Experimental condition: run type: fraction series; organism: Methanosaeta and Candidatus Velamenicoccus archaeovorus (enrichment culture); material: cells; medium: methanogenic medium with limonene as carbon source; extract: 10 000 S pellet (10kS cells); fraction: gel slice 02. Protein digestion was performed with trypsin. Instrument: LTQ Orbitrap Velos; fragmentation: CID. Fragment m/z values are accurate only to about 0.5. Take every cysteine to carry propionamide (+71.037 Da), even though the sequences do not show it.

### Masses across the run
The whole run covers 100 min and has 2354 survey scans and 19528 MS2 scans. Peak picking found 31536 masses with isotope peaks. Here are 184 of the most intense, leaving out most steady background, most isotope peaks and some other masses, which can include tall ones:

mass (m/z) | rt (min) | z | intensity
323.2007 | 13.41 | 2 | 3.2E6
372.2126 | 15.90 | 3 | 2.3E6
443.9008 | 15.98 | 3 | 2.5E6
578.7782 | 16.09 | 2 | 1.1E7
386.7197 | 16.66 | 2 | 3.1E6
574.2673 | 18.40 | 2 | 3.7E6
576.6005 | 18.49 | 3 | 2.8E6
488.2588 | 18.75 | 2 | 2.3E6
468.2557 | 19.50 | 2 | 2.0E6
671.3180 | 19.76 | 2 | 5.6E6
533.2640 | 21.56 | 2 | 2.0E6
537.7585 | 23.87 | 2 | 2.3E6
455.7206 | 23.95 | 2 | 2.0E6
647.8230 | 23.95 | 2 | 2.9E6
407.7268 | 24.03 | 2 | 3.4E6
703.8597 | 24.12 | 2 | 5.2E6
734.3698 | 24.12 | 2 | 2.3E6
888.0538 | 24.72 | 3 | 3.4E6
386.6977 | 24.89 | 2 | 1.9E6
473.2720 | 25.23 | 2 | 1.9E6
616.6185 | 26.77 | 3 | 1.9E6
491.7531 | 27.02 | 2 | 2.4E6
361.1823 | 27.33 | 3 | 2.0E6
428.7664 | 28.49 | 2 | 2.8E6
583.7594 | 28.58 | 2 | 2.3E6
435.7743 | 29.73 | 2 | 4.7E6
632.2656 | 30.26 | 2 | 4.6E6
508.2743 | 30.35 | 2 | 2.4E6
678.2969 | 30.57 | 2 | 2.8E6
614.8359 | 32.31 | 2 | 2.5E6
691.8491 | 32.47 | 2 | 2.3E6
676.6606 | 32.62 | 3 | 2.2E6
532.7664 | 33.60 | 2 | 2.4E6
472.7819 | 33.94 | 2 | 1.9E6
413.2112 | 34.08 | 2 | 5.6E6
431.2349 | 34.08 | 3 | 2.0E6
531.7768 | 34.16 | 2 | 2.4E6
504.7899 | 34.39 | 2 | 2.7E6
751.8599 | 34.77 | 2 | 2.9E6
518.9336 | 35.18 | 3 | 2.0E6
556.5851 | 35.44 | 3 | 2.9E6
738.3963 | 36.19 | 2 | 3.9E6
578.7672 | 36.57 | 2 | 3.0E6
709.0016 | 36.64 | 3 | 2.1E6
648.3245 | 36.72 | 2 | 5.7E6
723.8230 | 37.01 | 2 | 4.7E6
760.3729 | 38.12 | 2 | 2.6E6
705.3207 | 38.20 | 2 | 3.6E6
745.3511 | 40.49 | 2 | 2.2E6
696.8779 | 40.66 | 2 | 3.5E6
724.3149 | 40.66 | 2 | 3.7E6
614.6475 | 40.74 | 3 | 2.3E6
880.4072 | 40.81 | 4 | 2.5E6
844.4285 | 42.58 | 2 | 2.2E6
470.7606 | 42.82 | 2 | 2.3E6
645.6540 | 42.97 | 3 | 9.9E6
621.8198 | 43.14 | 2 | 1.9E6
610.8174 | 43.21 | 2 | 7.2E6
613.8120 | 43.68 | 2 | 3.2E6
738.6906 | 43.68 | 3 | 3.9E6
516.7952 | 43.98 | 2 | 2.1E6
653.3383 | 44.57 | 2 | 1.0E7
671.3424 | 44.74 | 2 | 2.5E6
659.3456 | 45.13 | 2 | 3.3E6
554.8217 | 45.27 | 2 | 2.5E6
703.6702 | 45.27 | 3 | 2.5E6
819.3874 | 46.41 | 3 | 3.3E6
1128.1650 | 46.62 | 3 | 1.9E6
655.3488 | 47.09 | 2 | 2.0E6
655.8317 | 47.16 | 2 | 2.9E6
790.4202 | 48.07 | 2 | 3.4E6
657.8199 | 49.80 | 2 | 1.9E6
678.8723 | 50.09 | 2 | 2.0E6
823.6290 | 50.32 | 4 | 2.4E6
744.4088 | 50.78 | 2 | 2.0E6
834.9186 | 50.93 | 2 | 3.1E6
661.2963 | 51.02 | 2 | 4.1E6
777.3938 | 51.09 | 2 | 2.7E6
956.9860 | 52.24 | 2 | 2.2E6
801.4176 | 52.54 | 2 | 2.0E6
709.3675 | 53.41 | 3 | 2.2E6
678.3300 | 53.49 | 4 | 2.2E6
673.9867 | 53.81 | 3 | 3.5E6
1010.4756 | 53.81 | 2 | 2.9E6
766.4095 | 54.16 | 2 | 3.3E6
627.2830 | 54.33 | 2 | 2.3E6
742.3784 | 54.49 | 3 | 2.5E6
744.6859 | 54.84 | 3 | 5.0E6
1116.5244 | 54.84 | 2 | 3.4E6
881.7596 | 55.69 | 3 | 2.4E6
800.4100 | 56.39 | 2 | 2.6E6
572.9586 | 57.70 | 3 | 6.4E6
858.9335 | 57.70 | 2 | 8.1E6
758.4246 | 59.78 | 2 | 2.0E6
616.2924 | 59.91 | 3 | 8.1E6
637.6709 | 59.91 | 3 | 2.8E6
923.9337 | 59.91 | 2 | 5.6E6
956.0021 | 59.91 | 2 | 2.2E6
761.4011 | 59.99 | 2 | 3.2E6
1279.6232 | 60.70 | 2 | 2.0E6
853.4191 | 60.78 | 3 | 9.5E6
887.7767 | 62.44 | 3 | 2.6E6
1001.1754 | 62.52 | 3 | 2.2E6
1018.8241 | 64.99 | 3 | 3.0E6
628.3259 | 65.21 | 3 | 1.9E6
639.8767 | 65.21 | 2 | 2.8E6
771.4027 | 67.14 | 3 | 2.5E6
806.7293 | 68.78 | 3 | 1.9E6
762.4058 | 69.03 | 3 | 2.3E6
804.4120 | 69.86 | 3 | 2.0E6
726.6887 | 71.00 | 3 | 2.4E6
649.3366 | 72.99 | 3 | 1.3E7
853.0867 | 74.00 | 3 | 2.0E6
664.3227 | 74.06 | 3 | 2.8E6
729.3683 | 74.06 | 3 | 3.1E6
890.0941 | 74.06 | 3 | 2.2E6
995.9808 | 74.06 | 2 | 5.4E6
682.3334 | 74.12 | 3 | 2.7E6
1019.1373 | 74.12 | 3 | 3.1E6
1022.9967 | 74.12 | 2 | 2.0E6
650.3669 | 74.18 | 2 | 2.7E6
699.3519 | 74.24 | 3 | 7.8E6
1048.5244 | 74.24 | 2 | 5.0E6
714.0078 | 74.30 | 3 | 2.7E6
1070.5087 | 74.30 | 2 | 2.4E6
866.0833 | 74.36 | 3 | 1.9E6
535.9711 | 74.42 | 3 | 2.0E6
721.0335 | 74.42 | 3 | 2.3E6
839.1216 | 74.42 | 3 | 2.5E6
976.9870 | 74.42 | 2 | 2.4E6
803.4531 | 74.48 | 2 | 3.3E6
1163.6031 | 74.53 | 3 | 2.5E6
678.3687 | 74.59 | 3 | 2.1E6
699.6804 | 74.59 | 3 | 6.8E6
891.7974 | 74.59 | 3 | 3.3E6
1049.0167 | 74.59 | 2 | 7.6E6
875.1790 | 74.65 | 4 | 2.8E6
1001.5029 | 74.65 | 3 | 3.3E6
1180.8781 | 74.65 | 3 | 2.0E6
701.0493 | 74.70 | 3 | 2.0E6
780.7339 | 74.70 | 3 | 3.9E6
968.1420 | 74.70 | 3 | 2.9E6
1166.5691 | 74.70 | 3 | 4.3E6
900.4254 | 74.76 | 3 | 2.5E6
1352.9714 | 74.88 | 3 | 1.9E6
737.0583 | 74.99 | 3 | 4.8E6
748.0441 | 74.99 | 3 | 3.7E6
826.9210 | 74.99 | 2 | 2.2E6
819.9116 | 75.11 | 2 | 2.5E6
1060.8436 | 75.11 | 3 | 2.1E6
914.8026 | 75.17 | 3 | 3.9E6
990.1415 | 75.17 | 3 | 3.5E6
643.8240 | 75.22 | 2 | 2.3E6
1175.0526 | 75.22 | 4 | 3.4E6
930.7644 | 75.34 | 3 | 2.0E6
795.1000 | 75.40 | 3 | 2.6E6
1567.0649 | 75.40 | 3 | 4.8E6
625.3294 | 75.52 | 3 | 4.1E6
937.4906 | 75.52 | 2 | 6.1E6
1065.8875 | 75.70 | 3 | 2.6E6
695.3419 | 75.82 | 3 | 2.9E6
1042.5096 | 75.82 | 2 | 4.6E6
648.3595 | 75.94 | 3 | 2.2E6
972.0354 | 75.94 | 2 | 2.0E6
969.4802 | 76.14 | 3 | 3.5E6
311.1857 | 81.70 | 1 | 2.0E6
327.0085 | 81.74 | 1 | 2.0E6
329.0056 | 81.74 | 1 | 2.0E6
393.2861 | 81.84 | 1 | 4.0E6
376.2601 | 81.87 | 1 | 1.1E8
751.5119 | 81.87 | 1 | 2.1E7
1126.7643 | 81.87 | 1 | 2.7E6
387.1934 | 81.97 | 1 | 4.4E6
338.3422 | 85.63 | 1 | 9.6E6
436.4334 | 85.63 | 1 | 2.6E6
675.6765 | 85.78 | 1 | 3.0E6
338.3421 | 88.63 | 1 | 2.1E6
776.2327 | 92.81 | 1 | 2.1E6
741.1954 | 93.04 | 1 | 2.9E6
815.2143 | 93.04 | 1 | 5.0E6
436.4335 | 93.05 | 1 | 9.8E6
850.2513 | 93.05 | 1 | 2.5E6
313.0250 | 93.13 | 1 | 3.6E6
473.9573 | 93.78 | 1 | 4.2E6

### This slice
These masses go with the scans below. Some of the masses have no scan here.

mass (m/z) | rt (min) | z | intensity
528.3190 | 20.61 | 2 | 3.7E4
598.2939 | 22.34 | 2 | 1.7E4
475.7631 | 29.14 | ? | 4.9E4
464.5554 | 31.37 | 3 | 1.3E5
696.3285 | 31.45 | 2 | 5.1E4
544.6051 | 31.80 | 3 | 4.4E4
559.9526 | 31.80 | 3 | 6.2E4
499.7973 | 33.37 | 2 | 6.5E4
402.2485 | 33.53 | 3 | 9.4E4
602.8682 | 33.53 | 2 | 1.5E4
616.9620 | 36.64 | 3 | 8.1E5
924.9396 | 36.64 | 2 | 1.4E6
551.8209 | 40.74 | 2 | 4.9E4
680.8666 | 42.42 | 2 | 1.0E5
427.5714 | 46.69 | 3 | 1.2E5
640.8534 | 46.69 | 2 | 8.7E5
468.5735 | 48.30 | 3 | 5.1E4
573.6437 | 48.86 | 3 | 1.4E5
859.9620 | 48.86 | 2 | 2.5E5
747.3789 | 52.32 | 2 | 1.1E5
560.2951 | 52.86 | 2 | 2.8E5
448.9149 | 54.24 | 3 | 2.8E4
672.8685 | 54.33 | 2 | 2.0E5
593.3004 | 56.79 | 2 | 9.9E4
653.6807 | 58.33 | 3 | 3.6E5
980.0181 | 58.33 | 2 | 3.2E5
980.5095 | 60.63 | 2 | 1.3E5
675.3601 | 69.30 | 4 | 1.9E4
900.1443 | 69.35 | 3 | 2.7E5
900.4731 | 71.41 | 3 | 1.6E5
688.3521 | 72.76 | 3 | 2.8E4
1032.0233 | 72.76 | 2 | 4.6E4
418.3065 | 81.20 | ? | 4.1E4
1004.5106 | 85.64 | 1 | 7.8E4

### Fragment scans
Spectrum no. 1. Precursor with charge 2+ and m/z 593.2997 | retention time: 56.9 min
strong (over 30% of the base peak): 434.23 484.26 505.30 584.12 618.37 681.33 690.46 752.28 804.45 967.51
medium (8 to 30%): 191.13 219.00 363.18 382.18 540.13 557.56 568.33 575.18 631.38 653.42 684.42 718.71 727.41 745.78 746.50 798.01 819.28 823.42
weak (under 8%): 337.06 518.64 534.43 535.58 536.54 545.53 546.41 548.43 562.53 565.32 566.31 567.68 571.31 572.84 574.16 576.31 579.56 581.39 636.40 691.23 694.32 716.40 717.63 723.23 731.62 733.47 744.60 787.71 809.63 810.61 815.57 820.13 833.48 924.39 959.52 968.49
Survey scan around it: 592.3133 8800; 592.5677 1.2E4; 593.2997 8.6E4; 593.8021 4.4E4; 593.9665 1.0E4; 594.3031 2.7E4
ID: AFYWLAATDK (99%)
Peak assignments:
967.51	y(8)
752.28	b(6)
804.45	y(7)
584.12	precursor-H2O²⁺
505.30	y(5)
618.37	y(6)
484.26	y(8)²⁺
681.33	b(5)
434.23	y(4)
363.18	y(3)
568.33	b(4)
823.42	b(7)
382.18	b(3)
219.00	b(2)
191.13	a(2)
968.49	y(8)+i
924.39	b(8)

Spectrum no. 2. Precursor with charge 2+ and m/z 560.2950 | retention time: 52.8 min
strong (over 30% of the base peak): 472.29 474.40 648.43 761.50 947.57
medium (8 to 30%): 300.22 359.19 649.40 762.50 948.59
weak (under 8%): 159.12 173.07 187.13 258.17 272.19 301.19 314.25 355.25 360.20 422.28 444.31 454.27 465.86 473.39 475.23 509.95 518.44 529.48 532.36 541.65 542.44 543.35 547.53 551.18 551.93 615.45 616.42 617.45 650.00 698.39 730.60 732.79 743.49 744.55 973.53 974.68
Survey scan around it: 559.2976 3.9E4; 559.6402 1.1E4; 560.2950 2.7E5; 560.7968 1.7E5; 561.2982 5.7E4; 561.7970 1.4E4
ID: TAWLPEFQK (99%)
Peak assignments:
648.43	y(5)
474.40	y(7)²⁺
761.50	y(6)
472.29	b(4)
947.57	y(7)
359.19	b(3)
649.40	y(5)+i
948.59	y(7)+i
762.50	y(6)+i
444.31	a(4)
473.39	b(4)+i
454.27	b(4)-H2O
360.20	b(3)+i
173.07	b(2)
973.53	b(8)
422.28	y(3)
698.39	b(6)
974.68	b(8)+i

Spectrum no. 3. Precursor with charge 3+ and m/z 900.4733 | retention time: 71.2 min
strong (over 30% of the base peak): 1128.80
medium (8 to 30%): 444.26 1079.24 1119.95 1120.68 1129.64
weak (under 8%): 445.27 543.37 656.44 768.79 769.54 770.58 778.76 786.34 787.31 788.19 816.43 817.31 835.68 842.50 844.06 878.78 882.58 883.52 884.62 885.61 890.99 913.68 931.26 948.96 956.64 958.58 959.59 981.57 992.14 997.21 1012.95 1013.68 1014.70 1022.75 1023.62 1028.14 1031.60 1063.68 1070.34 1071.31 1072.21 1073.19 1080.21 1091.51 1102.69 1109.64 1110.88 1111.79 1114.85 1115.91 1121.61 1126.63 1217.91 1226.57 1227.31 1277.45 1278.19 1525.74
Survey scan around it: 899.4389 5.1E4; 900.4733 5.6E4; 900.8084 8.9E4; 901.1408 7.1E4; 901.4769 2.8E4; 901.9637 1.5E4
ID: GHLAYNIN[+0.9840]GEIYNLIDNQLVPVTK (65%); else GHLAYN[+0.9840]INGEIYNLIDNQLVPVTK (10%)
These differ only in where the modification sits.
Peak assignments (best match):
1128.80	b(20)²⁺
444.26	y(4)
1119.95	b(20)-H2O²⁺ or b(20)-NH3²⁺
1079.24	b(19)²⁺
787.31	b(14)²⁺
445.27	y(4)+i
1277.45	b(23)²⁺
844.06	b(15)²⁺
1226.57	b(22)²⁺
1126.63	y(10)
769.54	b(7)
543.37	y(5)
770.58	b(7)+i

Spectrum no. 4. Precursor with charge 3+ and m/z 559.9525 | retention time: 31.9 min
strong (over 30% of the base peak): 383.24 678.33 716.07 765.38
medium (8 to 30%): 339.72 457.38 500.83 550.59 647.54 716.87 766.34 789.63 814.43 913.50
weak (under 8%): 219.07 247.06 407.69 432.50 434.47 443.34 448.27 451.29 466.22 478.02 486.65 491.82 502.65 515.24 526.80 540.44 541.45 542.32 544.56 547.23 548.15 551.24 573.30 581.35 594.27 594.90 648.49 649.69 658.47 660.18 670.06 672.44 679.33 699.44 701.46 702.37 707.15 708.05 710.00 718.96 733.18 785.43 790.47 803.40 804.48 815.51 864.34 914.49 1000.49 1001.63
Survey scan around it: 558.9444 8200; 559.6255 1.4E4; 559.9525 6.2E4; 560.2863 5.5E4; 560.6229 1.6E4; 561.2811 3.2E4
ID: LKGSEADLVSPDYQR (99%)
Peak assignments:
383.24	y(6)²⁺
765.38	y(6)
678.33	y(5)
339.72	y(5)²⁺
500.83	b(10)²⁺
913.50	b(9)
814.43	b(8)
457.38	b(9)²⁺
766.34	y(6)+i
1000.49	b(10)
581.35	y(4)
407.69	b(8)²⁺
864.34	y(7)
701.46	b(7)
914.49	b(9)+i
815.51	b(8)+i
466.22	y(3)
1001.63	b(10)+i
515.24	b(5)
702.37	b(7)+i

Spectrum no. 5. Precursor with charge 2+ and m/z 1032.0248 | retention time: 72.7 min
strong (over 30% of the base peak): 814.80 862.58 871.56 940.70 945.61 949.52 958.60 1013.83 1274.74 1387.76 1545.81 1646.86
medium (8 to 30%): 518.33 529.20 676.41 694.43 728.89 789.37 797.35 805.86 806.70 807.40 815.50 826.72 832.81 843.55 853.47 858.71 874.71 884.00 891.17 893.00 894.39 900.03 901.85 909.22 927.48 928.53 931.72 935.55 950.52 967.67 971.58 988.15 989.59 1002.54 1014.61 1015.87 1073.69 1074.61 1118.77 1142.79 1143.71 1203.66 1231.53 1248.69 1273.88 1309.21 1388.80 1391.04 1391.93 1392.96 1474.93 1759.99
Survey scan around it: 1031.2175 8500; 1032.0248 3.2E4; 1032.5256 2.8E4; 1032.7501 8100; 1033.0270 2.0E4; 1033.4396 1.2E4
ID: KVEEGTTSLEEALSATIGVE (99%)
Peak assignments:
1387.76	b(13)
1545.81	b(15)
958.60	b(19)²⁺
1274.74	b(12)
1646.86	b(16)
945.61	b(9)
909.22	b(18)²⁺
1074.61	b(10)
1474.93	b(14)
815.50	b(8)-NH3
1203.66	b(11)
927.48	b(9)-H2O
676.41	y(7)
1759.99	b(17)
1118.77	y(11)
789.37	y(8)
518.33	y(5)
989.59	y(10)
843.55	y(9)-NH3
971.58	y(10)-H2O
1388.80	b(13)+i
694.43	b(13)²⁺

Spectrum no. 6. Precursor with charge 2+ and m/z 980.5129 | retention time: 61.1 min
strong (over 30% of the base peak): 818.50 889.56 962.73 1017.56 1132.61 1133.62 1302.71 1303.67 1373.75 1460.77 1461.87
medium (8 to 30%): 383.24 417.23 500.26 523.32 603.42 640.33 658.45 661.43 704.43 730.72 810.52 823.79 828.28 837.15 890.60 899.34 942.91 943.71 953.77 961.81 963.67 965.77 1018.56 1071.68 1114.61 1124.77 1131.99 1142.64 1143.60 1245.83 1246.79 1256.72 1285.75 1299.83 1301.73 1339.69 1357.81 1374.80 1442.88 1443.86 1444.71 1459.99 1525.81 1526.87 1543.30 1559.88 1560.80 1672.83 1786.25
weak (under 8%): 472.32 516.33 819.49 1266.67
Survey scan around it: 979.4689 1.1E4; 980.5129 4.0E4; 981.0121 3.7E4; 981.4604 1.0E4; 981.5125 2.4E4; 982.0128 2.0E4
ID: WTLVSAGLN[+0.9840]QANTSVEIR (90%); else WTLVSAGLNQ[+0.9840]ANTSVEIR (5%)
These differ only in where the modification sits.
Peak assignments (best match):
1302.71	y(12)
1460.77	y(14)
1132.61	y(10)
1303.67	y(12)+i
1461.87	y(14)+i
889.56	y(8)
818.50	y(7)
1373.75	y(13)
1133.62	y(10)+i
1017.56	y(9)
1245.83	y(11)
1374.80	y(13)+i
603.42	y(5)
704.43	y(6)
810.52	b(8)-H2O
837.15	y(16)²⁺
1018.56	y(9)+i
1071.68	b(10)
417.23	y(3)
890.60	y(8)+i
1526.87	b(15)-NH3
383.24	b(3)-H2O
1672.83	b(16)
1559.88	y(15)
1525.81	b(15)-H2O
1560.80	y(15)+i
1114.61	y(10)-H2O or a(11)
1142.64	b(11)
658.45	b(6)
500.26	b(4)
1246.79	y(11)+i
1256.72	b(12)
1339.69	b(13)-H2O
640.33	b(6)-H2O
1357.81	b(13)
819.49	y(7)+i
472.32	a(4)
516.33	y(4)

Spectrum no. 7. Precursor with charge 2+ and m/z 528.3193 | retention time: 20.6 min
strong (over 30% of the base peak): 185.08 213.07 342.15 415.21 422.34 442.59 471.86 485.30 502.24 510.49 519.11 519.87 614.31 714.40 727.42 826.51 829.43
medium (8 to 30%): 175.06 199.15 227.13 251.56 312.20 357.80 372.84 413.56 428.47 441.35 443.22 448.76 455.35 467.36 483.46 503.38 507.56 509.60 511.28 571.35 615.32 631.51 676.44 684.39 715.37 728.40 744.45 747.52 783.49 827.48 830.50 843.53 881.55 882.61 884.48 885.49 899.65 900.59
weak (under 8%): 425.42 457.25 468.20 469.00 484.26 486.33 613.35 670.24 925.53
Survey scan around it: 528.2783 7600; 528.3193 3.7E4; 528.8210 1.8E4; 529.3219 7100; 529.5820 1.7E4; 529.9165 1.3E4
ID: unknown

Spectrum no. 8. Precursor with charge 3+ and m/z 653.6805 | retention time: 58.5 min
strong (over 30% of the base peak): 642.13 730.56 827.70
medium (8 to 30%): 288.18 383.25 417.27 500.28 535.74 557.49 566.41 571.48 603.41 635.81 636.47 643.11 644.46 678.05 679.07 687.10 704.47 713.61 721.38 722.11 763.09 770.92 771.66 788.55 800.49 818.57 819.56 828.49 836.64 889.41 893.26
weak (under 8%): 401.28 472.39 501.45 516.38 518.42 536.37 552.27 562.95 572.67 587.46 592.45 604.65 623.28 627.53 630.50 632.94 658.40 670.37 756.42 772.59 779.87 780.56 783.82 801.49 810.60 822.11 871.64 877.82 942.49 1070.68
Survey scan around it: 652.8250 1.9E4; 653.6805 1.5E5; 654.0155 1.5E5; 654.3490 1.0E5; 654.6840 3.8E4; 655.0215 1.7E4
Against scan 6, the neutral mass is about 0.99 Da lighter. Recurring here: scan 6's b(4), b(6), y(3), y(4), y(5), y(6), y(7) and y(8).
ID: WTLVSAGLNQANTSVEIR (99%)
Peak assignments:
827.70	b(16)-H2O²⁺ or y(16)-H2O²⁺
730.56	y(14)²⁺
818.57	y(7)
571.48	b(11)²⁺
500.28	b(4)
566.41	y(10)²⁺
721.38	y(14)-H2O²⁺
704.47	y(6)
836.64	y(16)²⁺ or b(16)²⁺
770.92	y(15)-H2O²⁺
679.07	b(13)²⁺
800.49	y(7)-H2O or a(8)
713.61	b(14)-H2O²⁺
889.41	y(8)
603.41	y(5)
819.56	y(7)+i
763.09	b(15)-H2O²⁺
557.49	y(10)-H2O²⁺
383.25	b(3)-H2O
535.74	b(10)²⁺
417.27	y(3)
288.18	b(2) or y(2)
893.26	b(17)²⁺
678.05	y(13)-H2O²⁺
687.10	y(13)²⁺
516.38	y(4)
587.46	b(5)
1070.68	b(10)
779.87	y(15)²⁺
942.49	b(9)
401.28	b(3)
501.45	b(4)+i
658.40	b(6)

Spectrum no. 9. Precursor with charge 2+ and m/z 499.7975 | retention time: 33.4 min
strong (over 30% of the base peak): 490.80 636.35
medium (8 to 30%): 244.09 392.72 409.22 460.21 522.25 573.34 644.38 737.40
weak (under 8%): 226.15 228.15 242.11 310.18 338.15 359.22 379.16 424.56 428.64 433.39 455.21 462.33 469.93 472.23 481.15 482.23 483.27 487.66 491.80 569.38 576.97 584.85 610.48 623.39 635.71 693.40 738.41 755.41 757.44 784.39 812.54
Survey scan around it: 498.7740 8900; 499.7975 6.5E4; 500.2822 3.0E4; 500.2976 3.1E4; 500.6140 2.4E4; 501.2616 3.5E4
ID: QIIAITDPK (99%)
Peak assignments:
490.80	precursor-H2O²⁺
460.21	y(4)
409.22	b(4)-NH3
244.09	y(2)
573.34	y(5)
522.25	b(5)-NH3
737.40	b(7)-H2O
644.38	y(6)
757.44	y(7)
755.41	b(7)
338.15	b(3)-NH3
379.16	y(7)²⁺
623.39	b(6)-NH3

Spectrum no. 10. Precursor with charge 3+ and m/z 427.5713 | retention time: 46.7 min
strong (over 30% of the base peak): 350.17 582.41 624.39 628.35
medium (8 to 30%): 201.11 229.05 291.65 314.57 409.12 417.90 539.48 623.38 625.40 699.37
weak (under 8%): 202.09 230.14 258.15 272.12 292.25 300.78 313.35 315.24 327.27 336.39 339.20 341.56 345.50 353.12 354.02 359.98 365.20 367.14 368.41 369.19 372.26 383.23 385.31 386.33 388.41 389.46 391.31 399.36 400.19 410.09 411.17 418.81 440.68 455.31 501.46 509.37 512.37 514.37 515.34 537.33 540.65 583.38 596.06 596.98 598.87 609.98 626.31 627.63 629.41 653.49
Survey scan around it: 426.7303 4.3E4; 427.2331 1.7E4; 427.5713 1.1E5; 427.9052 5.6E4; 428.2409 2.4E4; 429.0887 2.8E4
ID: AWEQLAPLPQK (98%)
Peak assignments:
350.17	b(6)²⁺
582.41	y(5)
628.35	b(5)
291.65	y(5)²⁺
699.37	b(6)
314.57	b(5)²⁺
327.27	y(6)²⁺
583.38	y(5)+i
515.34	b(4)
372.26	y(3)
455.31	b(8)²⁺
629.41	b(5)+i
653.49	y(6)

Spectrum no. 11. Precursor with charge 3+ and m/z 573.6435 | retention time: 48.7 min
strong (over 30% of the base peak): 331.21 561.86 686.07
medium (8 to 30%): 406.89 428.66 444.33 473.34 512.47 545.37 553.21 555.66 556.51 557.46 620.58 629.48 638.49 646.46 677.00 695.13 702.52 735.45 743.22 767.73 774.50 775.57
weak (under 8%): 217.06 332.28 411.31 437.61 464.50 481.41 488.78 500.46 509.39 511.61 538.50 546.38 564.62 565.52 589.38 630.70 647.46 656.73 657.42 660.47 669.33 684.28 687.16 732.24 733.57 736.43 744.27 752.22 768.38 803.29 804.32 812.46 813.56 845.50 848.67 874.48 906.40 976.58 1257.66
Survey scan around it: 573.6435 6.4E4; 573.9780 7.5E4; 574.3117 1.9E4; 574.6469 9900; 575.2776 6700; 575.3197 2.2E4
ID: SETASILTAAQTTIPSK (99%)
Peak assignments:
686.07	b(14)-H2O²⁺
331.21	y(3)
743.22	y(15)-H2O²⁺ or b(15)²⁺
629.48	b(13)-H2O²⁺ or y(6)-NH3
695.13	b(14)²⁺
444.33	y(4)
646.46	y(6)
545.37	y(5)
473.34	b(10)²⁺
774.50	y(7)
702.52	b(7)
638.49	b(13)²⁺
752.22	y(15)²⁺
509.39	y(10)²⁺
589.38	b(6)
217.06	b(2)
546.38	y(5)+i
647.46	y(6)+i
845.50	y(8)
874.48	b(9)
1257.66	b(13)-H2O

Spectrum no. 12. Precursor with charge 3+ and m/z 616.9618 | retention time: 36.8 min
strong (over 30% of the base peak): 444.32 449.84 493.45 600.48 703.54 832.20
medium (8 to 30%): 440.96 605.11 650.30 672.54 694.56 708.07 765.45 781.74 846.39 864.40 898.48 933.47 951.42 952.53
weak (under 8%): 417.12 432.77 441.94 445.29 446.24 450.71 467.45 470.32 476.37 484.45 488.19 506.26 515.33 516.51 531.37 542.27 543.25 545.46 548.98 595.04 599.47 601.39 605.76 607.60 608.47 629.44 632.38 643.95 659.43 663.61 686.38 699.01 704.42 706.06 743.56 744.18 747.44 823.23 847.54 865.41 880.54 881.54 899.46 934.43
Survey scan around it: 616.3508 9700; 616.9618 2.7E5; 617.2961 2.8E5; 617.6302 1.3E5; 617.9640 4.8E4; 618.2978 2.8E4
ID: SVTFAGSDVSPDGNAPTAR (99%)
Peak assignments:
449.84	y(9)²⁺
600.48	y(12)²⁺
493.45	y(10)²⁺
444.32	y(4)
703.54	b(15)²⁺
832.20	y(17)²⁺
672.54	y(14)²⁺
951.42	b(10)
440.96	y(9)-H2O²⁺
708.07	y(15)²⁺
864.40	b(9)
933.47	b(10)-H2O
898.48	y(9)
952.53	b(10)+i
650.30	b(7)
781.74	y(16)²⁺
846.39	b(9)-H2O
765.45	b(8)
694.56	b(15)-H2O²⁺
515.33	y(5)
686.38	y(7)
934.43	b(10)-H2O+i
899.46	y(9)+i
506.26	b(5)
847.54	b(9)-H2O+i
445.29	y(4)+i
865.41	b(9)+i
629.44	y(6)

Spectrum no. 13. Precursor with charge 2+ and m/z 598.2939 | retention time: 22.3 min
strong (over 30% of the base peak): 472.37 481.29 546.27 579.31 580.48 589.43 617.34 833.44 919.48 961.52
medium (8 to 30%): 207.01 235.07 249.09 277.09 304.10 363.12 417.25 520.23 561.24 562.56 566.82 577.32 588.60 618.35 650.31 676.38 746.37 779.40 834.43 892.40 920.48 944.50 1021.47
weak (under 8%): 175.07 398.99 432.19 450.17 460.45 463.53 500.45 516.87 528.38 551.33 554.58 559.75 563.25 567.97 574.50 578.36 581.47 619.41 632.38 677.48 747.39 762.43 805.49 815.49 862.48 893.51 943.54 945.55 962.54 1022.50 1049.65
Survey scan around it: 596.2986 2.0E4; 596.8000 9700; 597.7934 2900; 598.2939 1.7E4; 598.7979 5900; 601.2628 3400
ID: YIGGEVGCAQK (99%)
Peak assignments:
919.48	y(9)
589.43	precursor-H2O²⁺
920.48	y(9)+i
249.09	a(2)
676.38	y(6) or b(7)
363.12	a(4)
577.32	y(5)
1021.47	a(10)
520.23	y(4) or b(5)
277.09	b(2)
460.45	y(9)²⁺
578.36	y(5)+i
516.87	y(10)²⁺
862.48	y(8)
805.49	y(7)
1049.65	b(10)

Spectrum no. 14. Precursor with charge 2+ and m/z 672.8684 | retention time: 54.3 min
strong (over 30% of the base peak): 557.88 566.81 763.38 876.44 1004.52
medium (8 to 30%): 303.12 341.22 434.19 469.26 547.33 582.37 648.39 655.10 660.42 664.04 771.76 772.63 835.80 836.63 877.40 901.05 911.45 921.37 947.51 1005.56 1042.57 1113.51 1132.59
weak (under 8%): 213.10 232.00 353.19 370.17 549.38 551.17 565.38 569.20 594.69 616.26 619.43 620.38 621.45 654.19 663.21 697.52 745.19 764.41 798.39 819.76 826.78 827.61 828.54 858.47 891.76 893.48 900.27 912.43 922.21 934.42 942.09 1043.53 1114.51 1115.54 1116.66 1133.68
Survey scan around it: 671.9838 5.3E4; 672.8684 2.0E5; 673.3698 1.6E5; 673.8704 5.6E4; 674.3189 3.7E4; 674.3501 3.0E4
ID: LVQGALDTLMAGR (99%)
Peak assignments:
566.81	y(11)²⁺
557.88	y(11)-H2O²⁺
876.44	y(8)
1004.52	y(10)
763.38	y(7)
434.19	y(4)
1132.59	y(11)
648.39	y(6)
582.37	b(6)
911.45	b(9)
947.51	y(9)
664.04	precursor-H2O²⁺
1005.56	y(10)+i
547.33	y(5)
341.22	b(3)
469.26	b(5)
303.12	y(3)
1113.51	b(11)
1042.57	b(10)
877.40	y(8)+i
893.48	b(9)-H2O
697.52	b(7)
764.41	y(7)+i
798.39	b(8)
1133.68	y(11)+i
232.00	y(2)
912.43	b(9)+i
1115.54	y(11)-NH3
1116.66	y(11)-NH3+i
213.10	b(2)
370.17	a(4)
565.38	b(6)-NH3
1043.53	b(10)+i
858.47	y(8)-H2O

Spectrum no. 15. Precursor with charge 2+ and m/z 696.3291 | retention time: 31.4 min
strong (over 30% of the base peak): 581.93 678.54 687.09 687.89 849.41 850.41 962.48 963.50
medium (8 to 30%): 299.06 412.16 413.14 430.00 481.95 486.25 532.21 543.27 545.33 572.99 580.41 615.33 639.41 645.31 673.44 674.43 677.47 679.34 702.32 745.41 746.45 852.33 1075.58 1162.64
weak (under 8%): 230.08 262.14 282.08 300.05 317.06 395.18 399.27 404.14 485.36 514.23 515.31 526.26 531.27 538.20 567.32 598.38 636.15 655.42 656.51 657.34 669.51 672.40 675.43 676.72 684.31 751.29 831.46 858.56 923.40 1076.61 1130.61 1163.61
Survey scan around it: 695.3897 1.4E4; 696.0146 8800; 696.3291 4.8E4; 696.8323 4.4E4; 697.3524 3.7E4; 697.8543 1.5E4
ID: NDSILFSESHSR (99%)
Peak assignments:
849.41	y(7)
962.48	y(8)
581.93	y(10)²⁺
687.09	precursor-H2O²⁺
963.50	y(8)+i
850.41	y(7)+i
299.06	b(3)-H2O
412.16	b(4)-H2O
486.25	y(4)
615.33	y(5)
702.32	y(6)
543.27	b(5)
1075.58	y(9)
639.41	y(11)²⁺
481.95	y(8)²⁺
1162.64	y(10)
572.99	y(10)-H2O²⁺
672.40	b(6)-H2O
317.06	b(3)
230.08	b(2)
684.31	y(6)-H2O
399.27	y(3)
831.46	y(7)-H2O
1163.61	y(10)+i
538.20	y(9)²⁺
1076.61	y(9)+i
1130.61	b(10)
526.26	b(5)-NH3
262.14	y(2)

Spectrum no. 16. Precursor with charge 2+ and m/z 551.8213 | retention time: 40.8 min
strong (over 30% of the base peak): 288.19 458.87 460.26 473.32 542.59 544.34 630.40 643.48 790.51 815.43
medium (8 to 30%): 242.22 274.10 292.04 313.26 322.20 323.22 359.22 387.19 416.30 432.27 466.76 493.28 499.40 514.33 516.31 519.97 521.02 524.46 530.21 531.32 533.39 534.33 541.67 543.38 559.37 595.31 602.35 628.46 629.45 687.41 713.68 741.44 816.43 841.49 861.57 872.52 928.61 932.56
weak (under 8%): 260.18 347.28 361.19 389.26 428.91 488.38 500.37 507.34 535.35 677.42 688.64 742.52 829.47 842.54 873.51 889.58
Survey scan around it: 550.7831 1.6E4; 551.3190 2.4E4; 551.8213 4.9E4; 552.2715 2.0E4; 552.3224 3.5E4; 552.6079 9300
ID: AVAAFVAGQLR (99%)
Peak assignments:
473.32	y(4)
630.40	b(7)
544.34	y(5)
542.59	precursor-H2O²⁺
643.48	y(6)
815.43	b(9)
790.51	y(7)
460.26	b(5)
288.19	y(2)
932.56	y(9)
531.32	a(6)
466.76	y(9)²⁺
861.57	y(8)
687.41	b(8)
416.30	y(3)
928.61	b(10)
559.37	b(6)
242.22	b(3)
516.31	y(10)²⁺
322.20	y(6)²⁺
816.43	b(9)+i
313.26	b(4)
432.27	a(5)

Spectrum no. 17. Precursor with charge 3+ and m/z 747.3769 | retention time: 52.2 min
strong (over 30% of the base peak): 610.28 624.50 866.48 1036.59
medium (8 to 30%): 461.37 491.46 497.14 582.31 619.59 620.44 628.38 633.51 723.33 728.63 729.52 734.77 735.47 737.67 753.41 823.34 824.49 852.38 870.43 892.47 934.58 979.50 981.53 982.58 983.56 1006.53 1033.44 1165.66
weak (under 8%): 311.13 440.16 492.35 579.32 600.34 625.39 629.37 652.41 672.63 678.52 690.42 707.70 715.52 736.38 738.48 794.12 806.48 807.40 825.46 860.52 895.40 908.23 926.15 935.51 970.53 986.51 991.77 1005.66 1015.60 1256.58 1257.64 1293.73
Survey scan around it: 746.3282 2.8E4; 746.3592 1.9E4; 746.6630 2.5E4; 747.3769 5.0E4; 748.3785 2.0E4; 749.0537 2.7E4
ID: unassigned

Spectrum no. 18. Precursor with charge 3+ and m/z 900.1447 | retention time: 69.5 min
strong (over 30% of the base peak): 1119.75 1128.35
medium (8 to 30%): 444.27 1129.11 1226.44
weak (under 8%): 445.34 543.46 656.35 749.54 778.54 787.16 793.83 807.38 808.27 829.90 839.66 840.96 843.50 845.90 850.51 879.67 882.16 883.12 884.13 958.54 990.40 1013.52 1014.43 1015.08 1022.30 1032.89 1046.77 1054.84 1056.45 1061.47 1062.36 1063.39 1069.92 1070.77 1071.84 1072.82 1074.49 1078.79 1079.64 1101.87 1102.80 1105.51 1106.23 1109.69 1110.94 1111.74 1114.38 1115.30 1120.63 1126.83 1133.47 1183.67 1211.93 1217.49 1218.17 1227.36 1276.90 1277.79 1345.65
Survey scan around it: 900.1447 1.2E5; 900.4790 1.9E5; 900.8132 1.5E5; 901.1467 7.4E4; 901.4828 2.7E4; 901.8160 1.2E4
ID: GHLAYNINGEIYNLIDNQLVPVTK (99%)
Peak assignments:
1128.35	b(20)²⁺
444.27	y(4)
1226.44	b(22)²⁺
1078.79	b(19)²⁺
1276.90	b(23)²⁺
843.50	b(15)²⁺
445.34	y(4)+i
543.46	y(5)
787.16	b(14)²⁺
1126.83	y(10)

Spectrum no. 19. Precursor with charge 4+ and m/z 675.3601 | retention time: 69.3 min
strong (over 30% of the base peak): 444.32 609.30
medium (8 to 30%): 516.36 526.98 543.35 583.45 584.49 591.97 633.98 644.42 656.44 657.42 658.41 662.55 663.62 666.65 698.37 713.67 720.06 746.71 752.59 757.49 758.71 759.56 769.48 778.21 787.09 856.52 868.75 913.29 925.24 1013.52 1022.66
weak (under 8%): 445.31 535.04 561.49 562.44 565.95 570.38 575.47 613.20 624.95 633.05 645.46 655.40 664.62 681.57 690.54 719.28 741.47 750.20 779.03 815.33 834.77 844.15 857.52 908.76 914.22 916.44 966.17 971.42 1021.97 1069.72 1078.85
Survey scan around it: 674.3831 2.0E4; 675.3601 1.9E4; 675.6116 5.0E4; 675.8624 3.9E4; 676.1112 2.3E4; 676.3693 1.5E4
The same neutral mass as scan 18, at another charge and at about the same time. The peaks in common include scan 18's b(14)²⁺, y(4) and y(5).
ID: GHLAYNINGEIYNLIDNQLVPVTK (90%)
Peak assignments:
444.32	y(4)
656.44	y(6) or b(6)
543.35	y(5)
787.09	b(14)²⁺
769.48	b(7)
1013.52	y(9)
591.97	b(11)²⁺
445.31	y(4)+i
908.76	y(16)²⁺

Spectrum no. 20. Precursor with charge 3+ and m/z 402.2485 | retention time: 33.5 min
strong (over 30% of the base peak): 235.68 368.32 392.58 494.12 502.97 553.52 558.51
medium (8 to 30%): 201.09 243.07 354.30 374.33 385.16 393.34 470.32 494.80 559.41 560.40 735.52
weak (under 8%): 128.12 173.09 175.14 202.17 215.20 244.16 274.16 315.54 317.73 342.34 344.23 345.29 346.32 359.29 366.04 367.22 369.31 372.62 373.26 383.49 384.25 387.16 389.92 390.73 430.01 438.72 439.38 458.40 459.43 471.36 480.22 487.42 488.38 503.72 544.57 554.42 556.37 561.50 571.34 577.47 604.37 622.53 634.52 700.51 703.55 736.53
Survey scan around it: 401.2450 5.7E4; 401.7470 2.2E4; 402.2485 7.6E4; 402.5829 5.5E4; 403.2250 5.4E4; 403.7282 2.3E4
ID: VTQELFIVKK (99%)
Peak assignments:
553.52	y(9)²⁺
502.97	y(8)²⁺
470.32	y(4)-NH3
201.09	b(2)
374.33	y(3)
173.09	a(2)
487.42	y(4)
458.40	b(4)
471.36	y(4)-NH3+i
634.52	y(5)
571.34	b(5)
317.73	y(5)²⁺
488.38	y(4)+i

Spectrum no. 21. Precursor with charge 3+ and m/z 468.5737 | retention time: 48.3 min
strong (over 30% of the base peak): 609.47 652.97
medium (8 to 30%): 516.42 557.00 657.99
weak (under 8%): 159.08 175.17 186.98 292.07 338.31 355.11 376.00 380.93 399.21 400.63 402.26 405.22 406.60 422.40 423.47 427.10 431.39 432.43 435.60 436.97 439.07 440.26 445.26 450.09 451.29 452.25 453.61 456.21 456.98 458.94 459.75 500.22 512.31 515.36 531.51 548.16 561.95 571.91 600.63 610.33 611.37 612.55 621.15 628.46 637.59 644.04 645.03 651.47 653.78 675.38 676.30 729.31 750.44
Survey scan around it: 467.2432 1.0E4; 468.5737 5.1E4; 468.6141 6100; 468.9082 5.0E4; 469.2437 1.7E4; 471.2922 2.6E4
ID: VSWENLYLSHR (99%)
Peak assignments:
609.47	y(9)²⁺
652.97	y(10)²⁺
516.42	y(8)²⁺
186.98	b(2)
512.31	y(4)
399.21	y(3)
355.11	b(3)-H2O

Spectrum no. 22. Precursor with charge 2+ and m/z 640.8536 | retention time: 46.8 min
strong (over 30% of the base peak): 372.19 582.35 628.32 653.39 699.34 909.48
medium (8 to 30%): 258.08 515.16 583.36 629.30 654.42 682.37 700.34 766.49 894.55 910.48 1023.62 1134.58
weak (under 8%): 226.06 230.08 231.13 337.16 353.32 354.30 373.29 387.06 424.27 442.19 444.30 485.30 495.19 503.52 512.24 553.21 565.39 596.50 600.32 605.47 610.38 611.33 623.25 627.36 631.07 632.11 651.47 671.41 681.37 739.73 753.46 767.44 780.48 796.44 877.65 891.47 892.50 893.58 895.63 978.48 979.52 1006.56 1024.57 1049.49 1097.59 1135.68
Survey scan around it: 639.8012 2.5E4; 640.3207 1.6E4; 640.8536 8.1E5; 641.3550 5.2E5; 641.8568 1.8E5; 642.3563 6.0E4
The same neutral mass as scan 10, in a different charge state and at about the same time. Shared peaks include scan 10's b(4), b(5), b(6), y(3), y(5) and y(6).
ID: AWEQLAPLPQK (99%)
Peak assignments:
582.35	y(5)
653.39	y(6)
699.34	b(6)
909.48	b(8)
372.19	y(3)
628.32	b(5)
766.49	y(7)
894.55	y(8)
1023.62	y(9)
910.48	b(8)+i
654.42	y(6)+i
258.08	b(2)
682.37	b(6)-NH3
700.34	b(6)+i
1134.58	b(10)
583.36	y(5)+i
515.16	b(4)
629.30	b(5)+i
611.33	b(5)-NH3
600.32	a(5)
387.06	b(3)
1024.57	y(9)+i
767.44	y(7)+i
796.44	b(7)
1135.68	b(10)+i
610.38	b(5)-H2O
895.63	y(8)+i
671.41	a(6)
892.50	b(8)-NH3
485.30	y(4)
605.47	y(10)²⁺
512.24	y(9)²⁺
354.30	y(3)-H2O
681.37	b(6)-H2O
373.29	y(3)+i
230.08	a(2)
891.47	b(8)-H2O
565.39	y(5)-NH3

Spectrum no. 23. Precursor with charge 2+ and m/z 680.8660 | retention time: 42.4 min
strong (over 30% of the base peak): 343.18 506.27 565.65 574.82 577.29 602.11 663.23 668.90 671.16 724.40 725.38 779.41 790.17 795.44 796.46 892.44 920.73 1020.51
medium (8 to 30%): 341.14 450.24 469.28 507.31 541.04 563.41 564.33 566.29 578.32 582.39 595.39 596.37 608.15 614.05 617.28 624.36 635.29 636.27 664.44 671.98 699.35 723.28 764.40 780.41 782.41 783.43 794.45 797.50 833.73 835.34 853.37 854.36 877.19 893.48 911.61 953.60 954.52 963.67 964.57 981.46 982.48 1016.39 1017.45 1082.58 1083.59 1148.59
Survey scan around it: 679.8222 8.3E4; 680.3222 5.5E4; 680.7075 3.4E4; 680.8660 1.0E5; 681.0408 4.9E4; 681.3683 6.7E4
Relative to scan 14, the neutral mass is about 16.00 Da heavier. The peaks in common include that scan's b(3), b(5), b(6) and b(9). Moved by the same mass: that scan's y(4) to 450.24, y(5) to 563.41, y(7) to 779.41, y(8) to 892.44, y(9) to 963.67.
ID: LVQGALDTLM[+15.9949]AGR (99%)
Peak assignments:
574.82	y(11)²⁺
779.41	y(7)
892.44	y(8)
1020.51	y(10)
963.67	y(9)
582.39	b(6)
564.33	b(6)-H2O
450.24	y(4)
563.41	y(5)
911.61	b(9)
341.14	b(3)
469.28	b(5)
1148.59	y(11)
964.57	y(9)+i
624.36	y(12)²⁺

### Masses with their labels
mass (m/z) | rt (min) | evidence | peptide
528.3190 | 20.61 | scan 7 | no label
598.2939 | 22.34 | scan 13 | YIGGEVGCAQK
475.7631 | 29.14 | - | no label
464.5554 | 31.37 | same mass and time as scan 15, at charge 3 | NDSILFSESHSR
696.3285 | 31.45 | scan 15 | NDSILFSESHSR
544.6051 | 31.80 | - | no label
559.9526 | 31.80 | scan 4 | LKGSEADLVSPDYQR
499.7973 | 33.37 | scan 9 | QIIAITDPK
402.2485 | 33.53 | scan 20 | VTQELFIVKK
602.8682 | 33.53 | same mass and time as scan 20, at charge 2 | VTQELFIVKK
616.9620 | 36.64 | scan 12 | SVTFAGSDVSPDGNAPTAR
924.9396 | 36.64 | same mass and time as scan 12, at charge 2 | SVTFAGSDVSPDGNAPTAR
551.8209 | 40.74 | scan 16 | AVAAFVAGQLR
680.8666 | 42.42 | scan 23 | LVQGALDTLM[+15.9949]AGR
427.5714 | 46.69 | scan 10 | AWEQLAPLPQK
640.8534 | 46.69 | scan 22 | AWEQLAPLPQK
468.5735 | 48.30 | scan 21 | VSWENLYLSHR
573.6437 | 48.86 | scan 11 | SETASILTAAQTTIPSK
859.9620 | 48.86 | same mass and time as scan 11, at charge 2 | SETASILTAAQTTIPSK
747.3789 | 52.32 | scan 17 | no label
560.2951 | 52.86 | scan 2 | TAWLPEFQK
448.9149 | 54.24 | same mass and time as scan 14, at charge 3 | LVQGALDTLMAGR
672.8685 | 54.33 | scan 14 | LVQGALDTLMAGR
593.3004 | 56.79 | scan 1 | AFYWLAATDK
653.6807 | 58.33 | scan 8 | WTLVSAGLNQANTSVEIR
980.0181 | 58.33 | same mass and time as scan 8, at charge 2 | WTLVSAGLNQANTSVEIR
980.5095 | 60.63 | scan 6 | WTLVSAGLN[+0.9840]QANTSVEIR (site uncertain)
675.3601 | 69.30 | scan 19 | GHLAYNINGEIYNLIDNQLVPVTK
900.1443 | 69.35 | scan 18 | GHLAYNINGEIYNLIDNQLVPVTK
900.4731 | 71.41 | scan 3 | GHLAYNIN[+0.9840]GEIYNLIDNQLVPVTK (uncertain)
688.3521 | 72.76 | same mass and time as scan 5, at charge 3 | KVEEGTTSLEEALSATIGVE
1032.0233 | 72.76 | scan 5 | KVEEGTTSLEEALSATIGVE
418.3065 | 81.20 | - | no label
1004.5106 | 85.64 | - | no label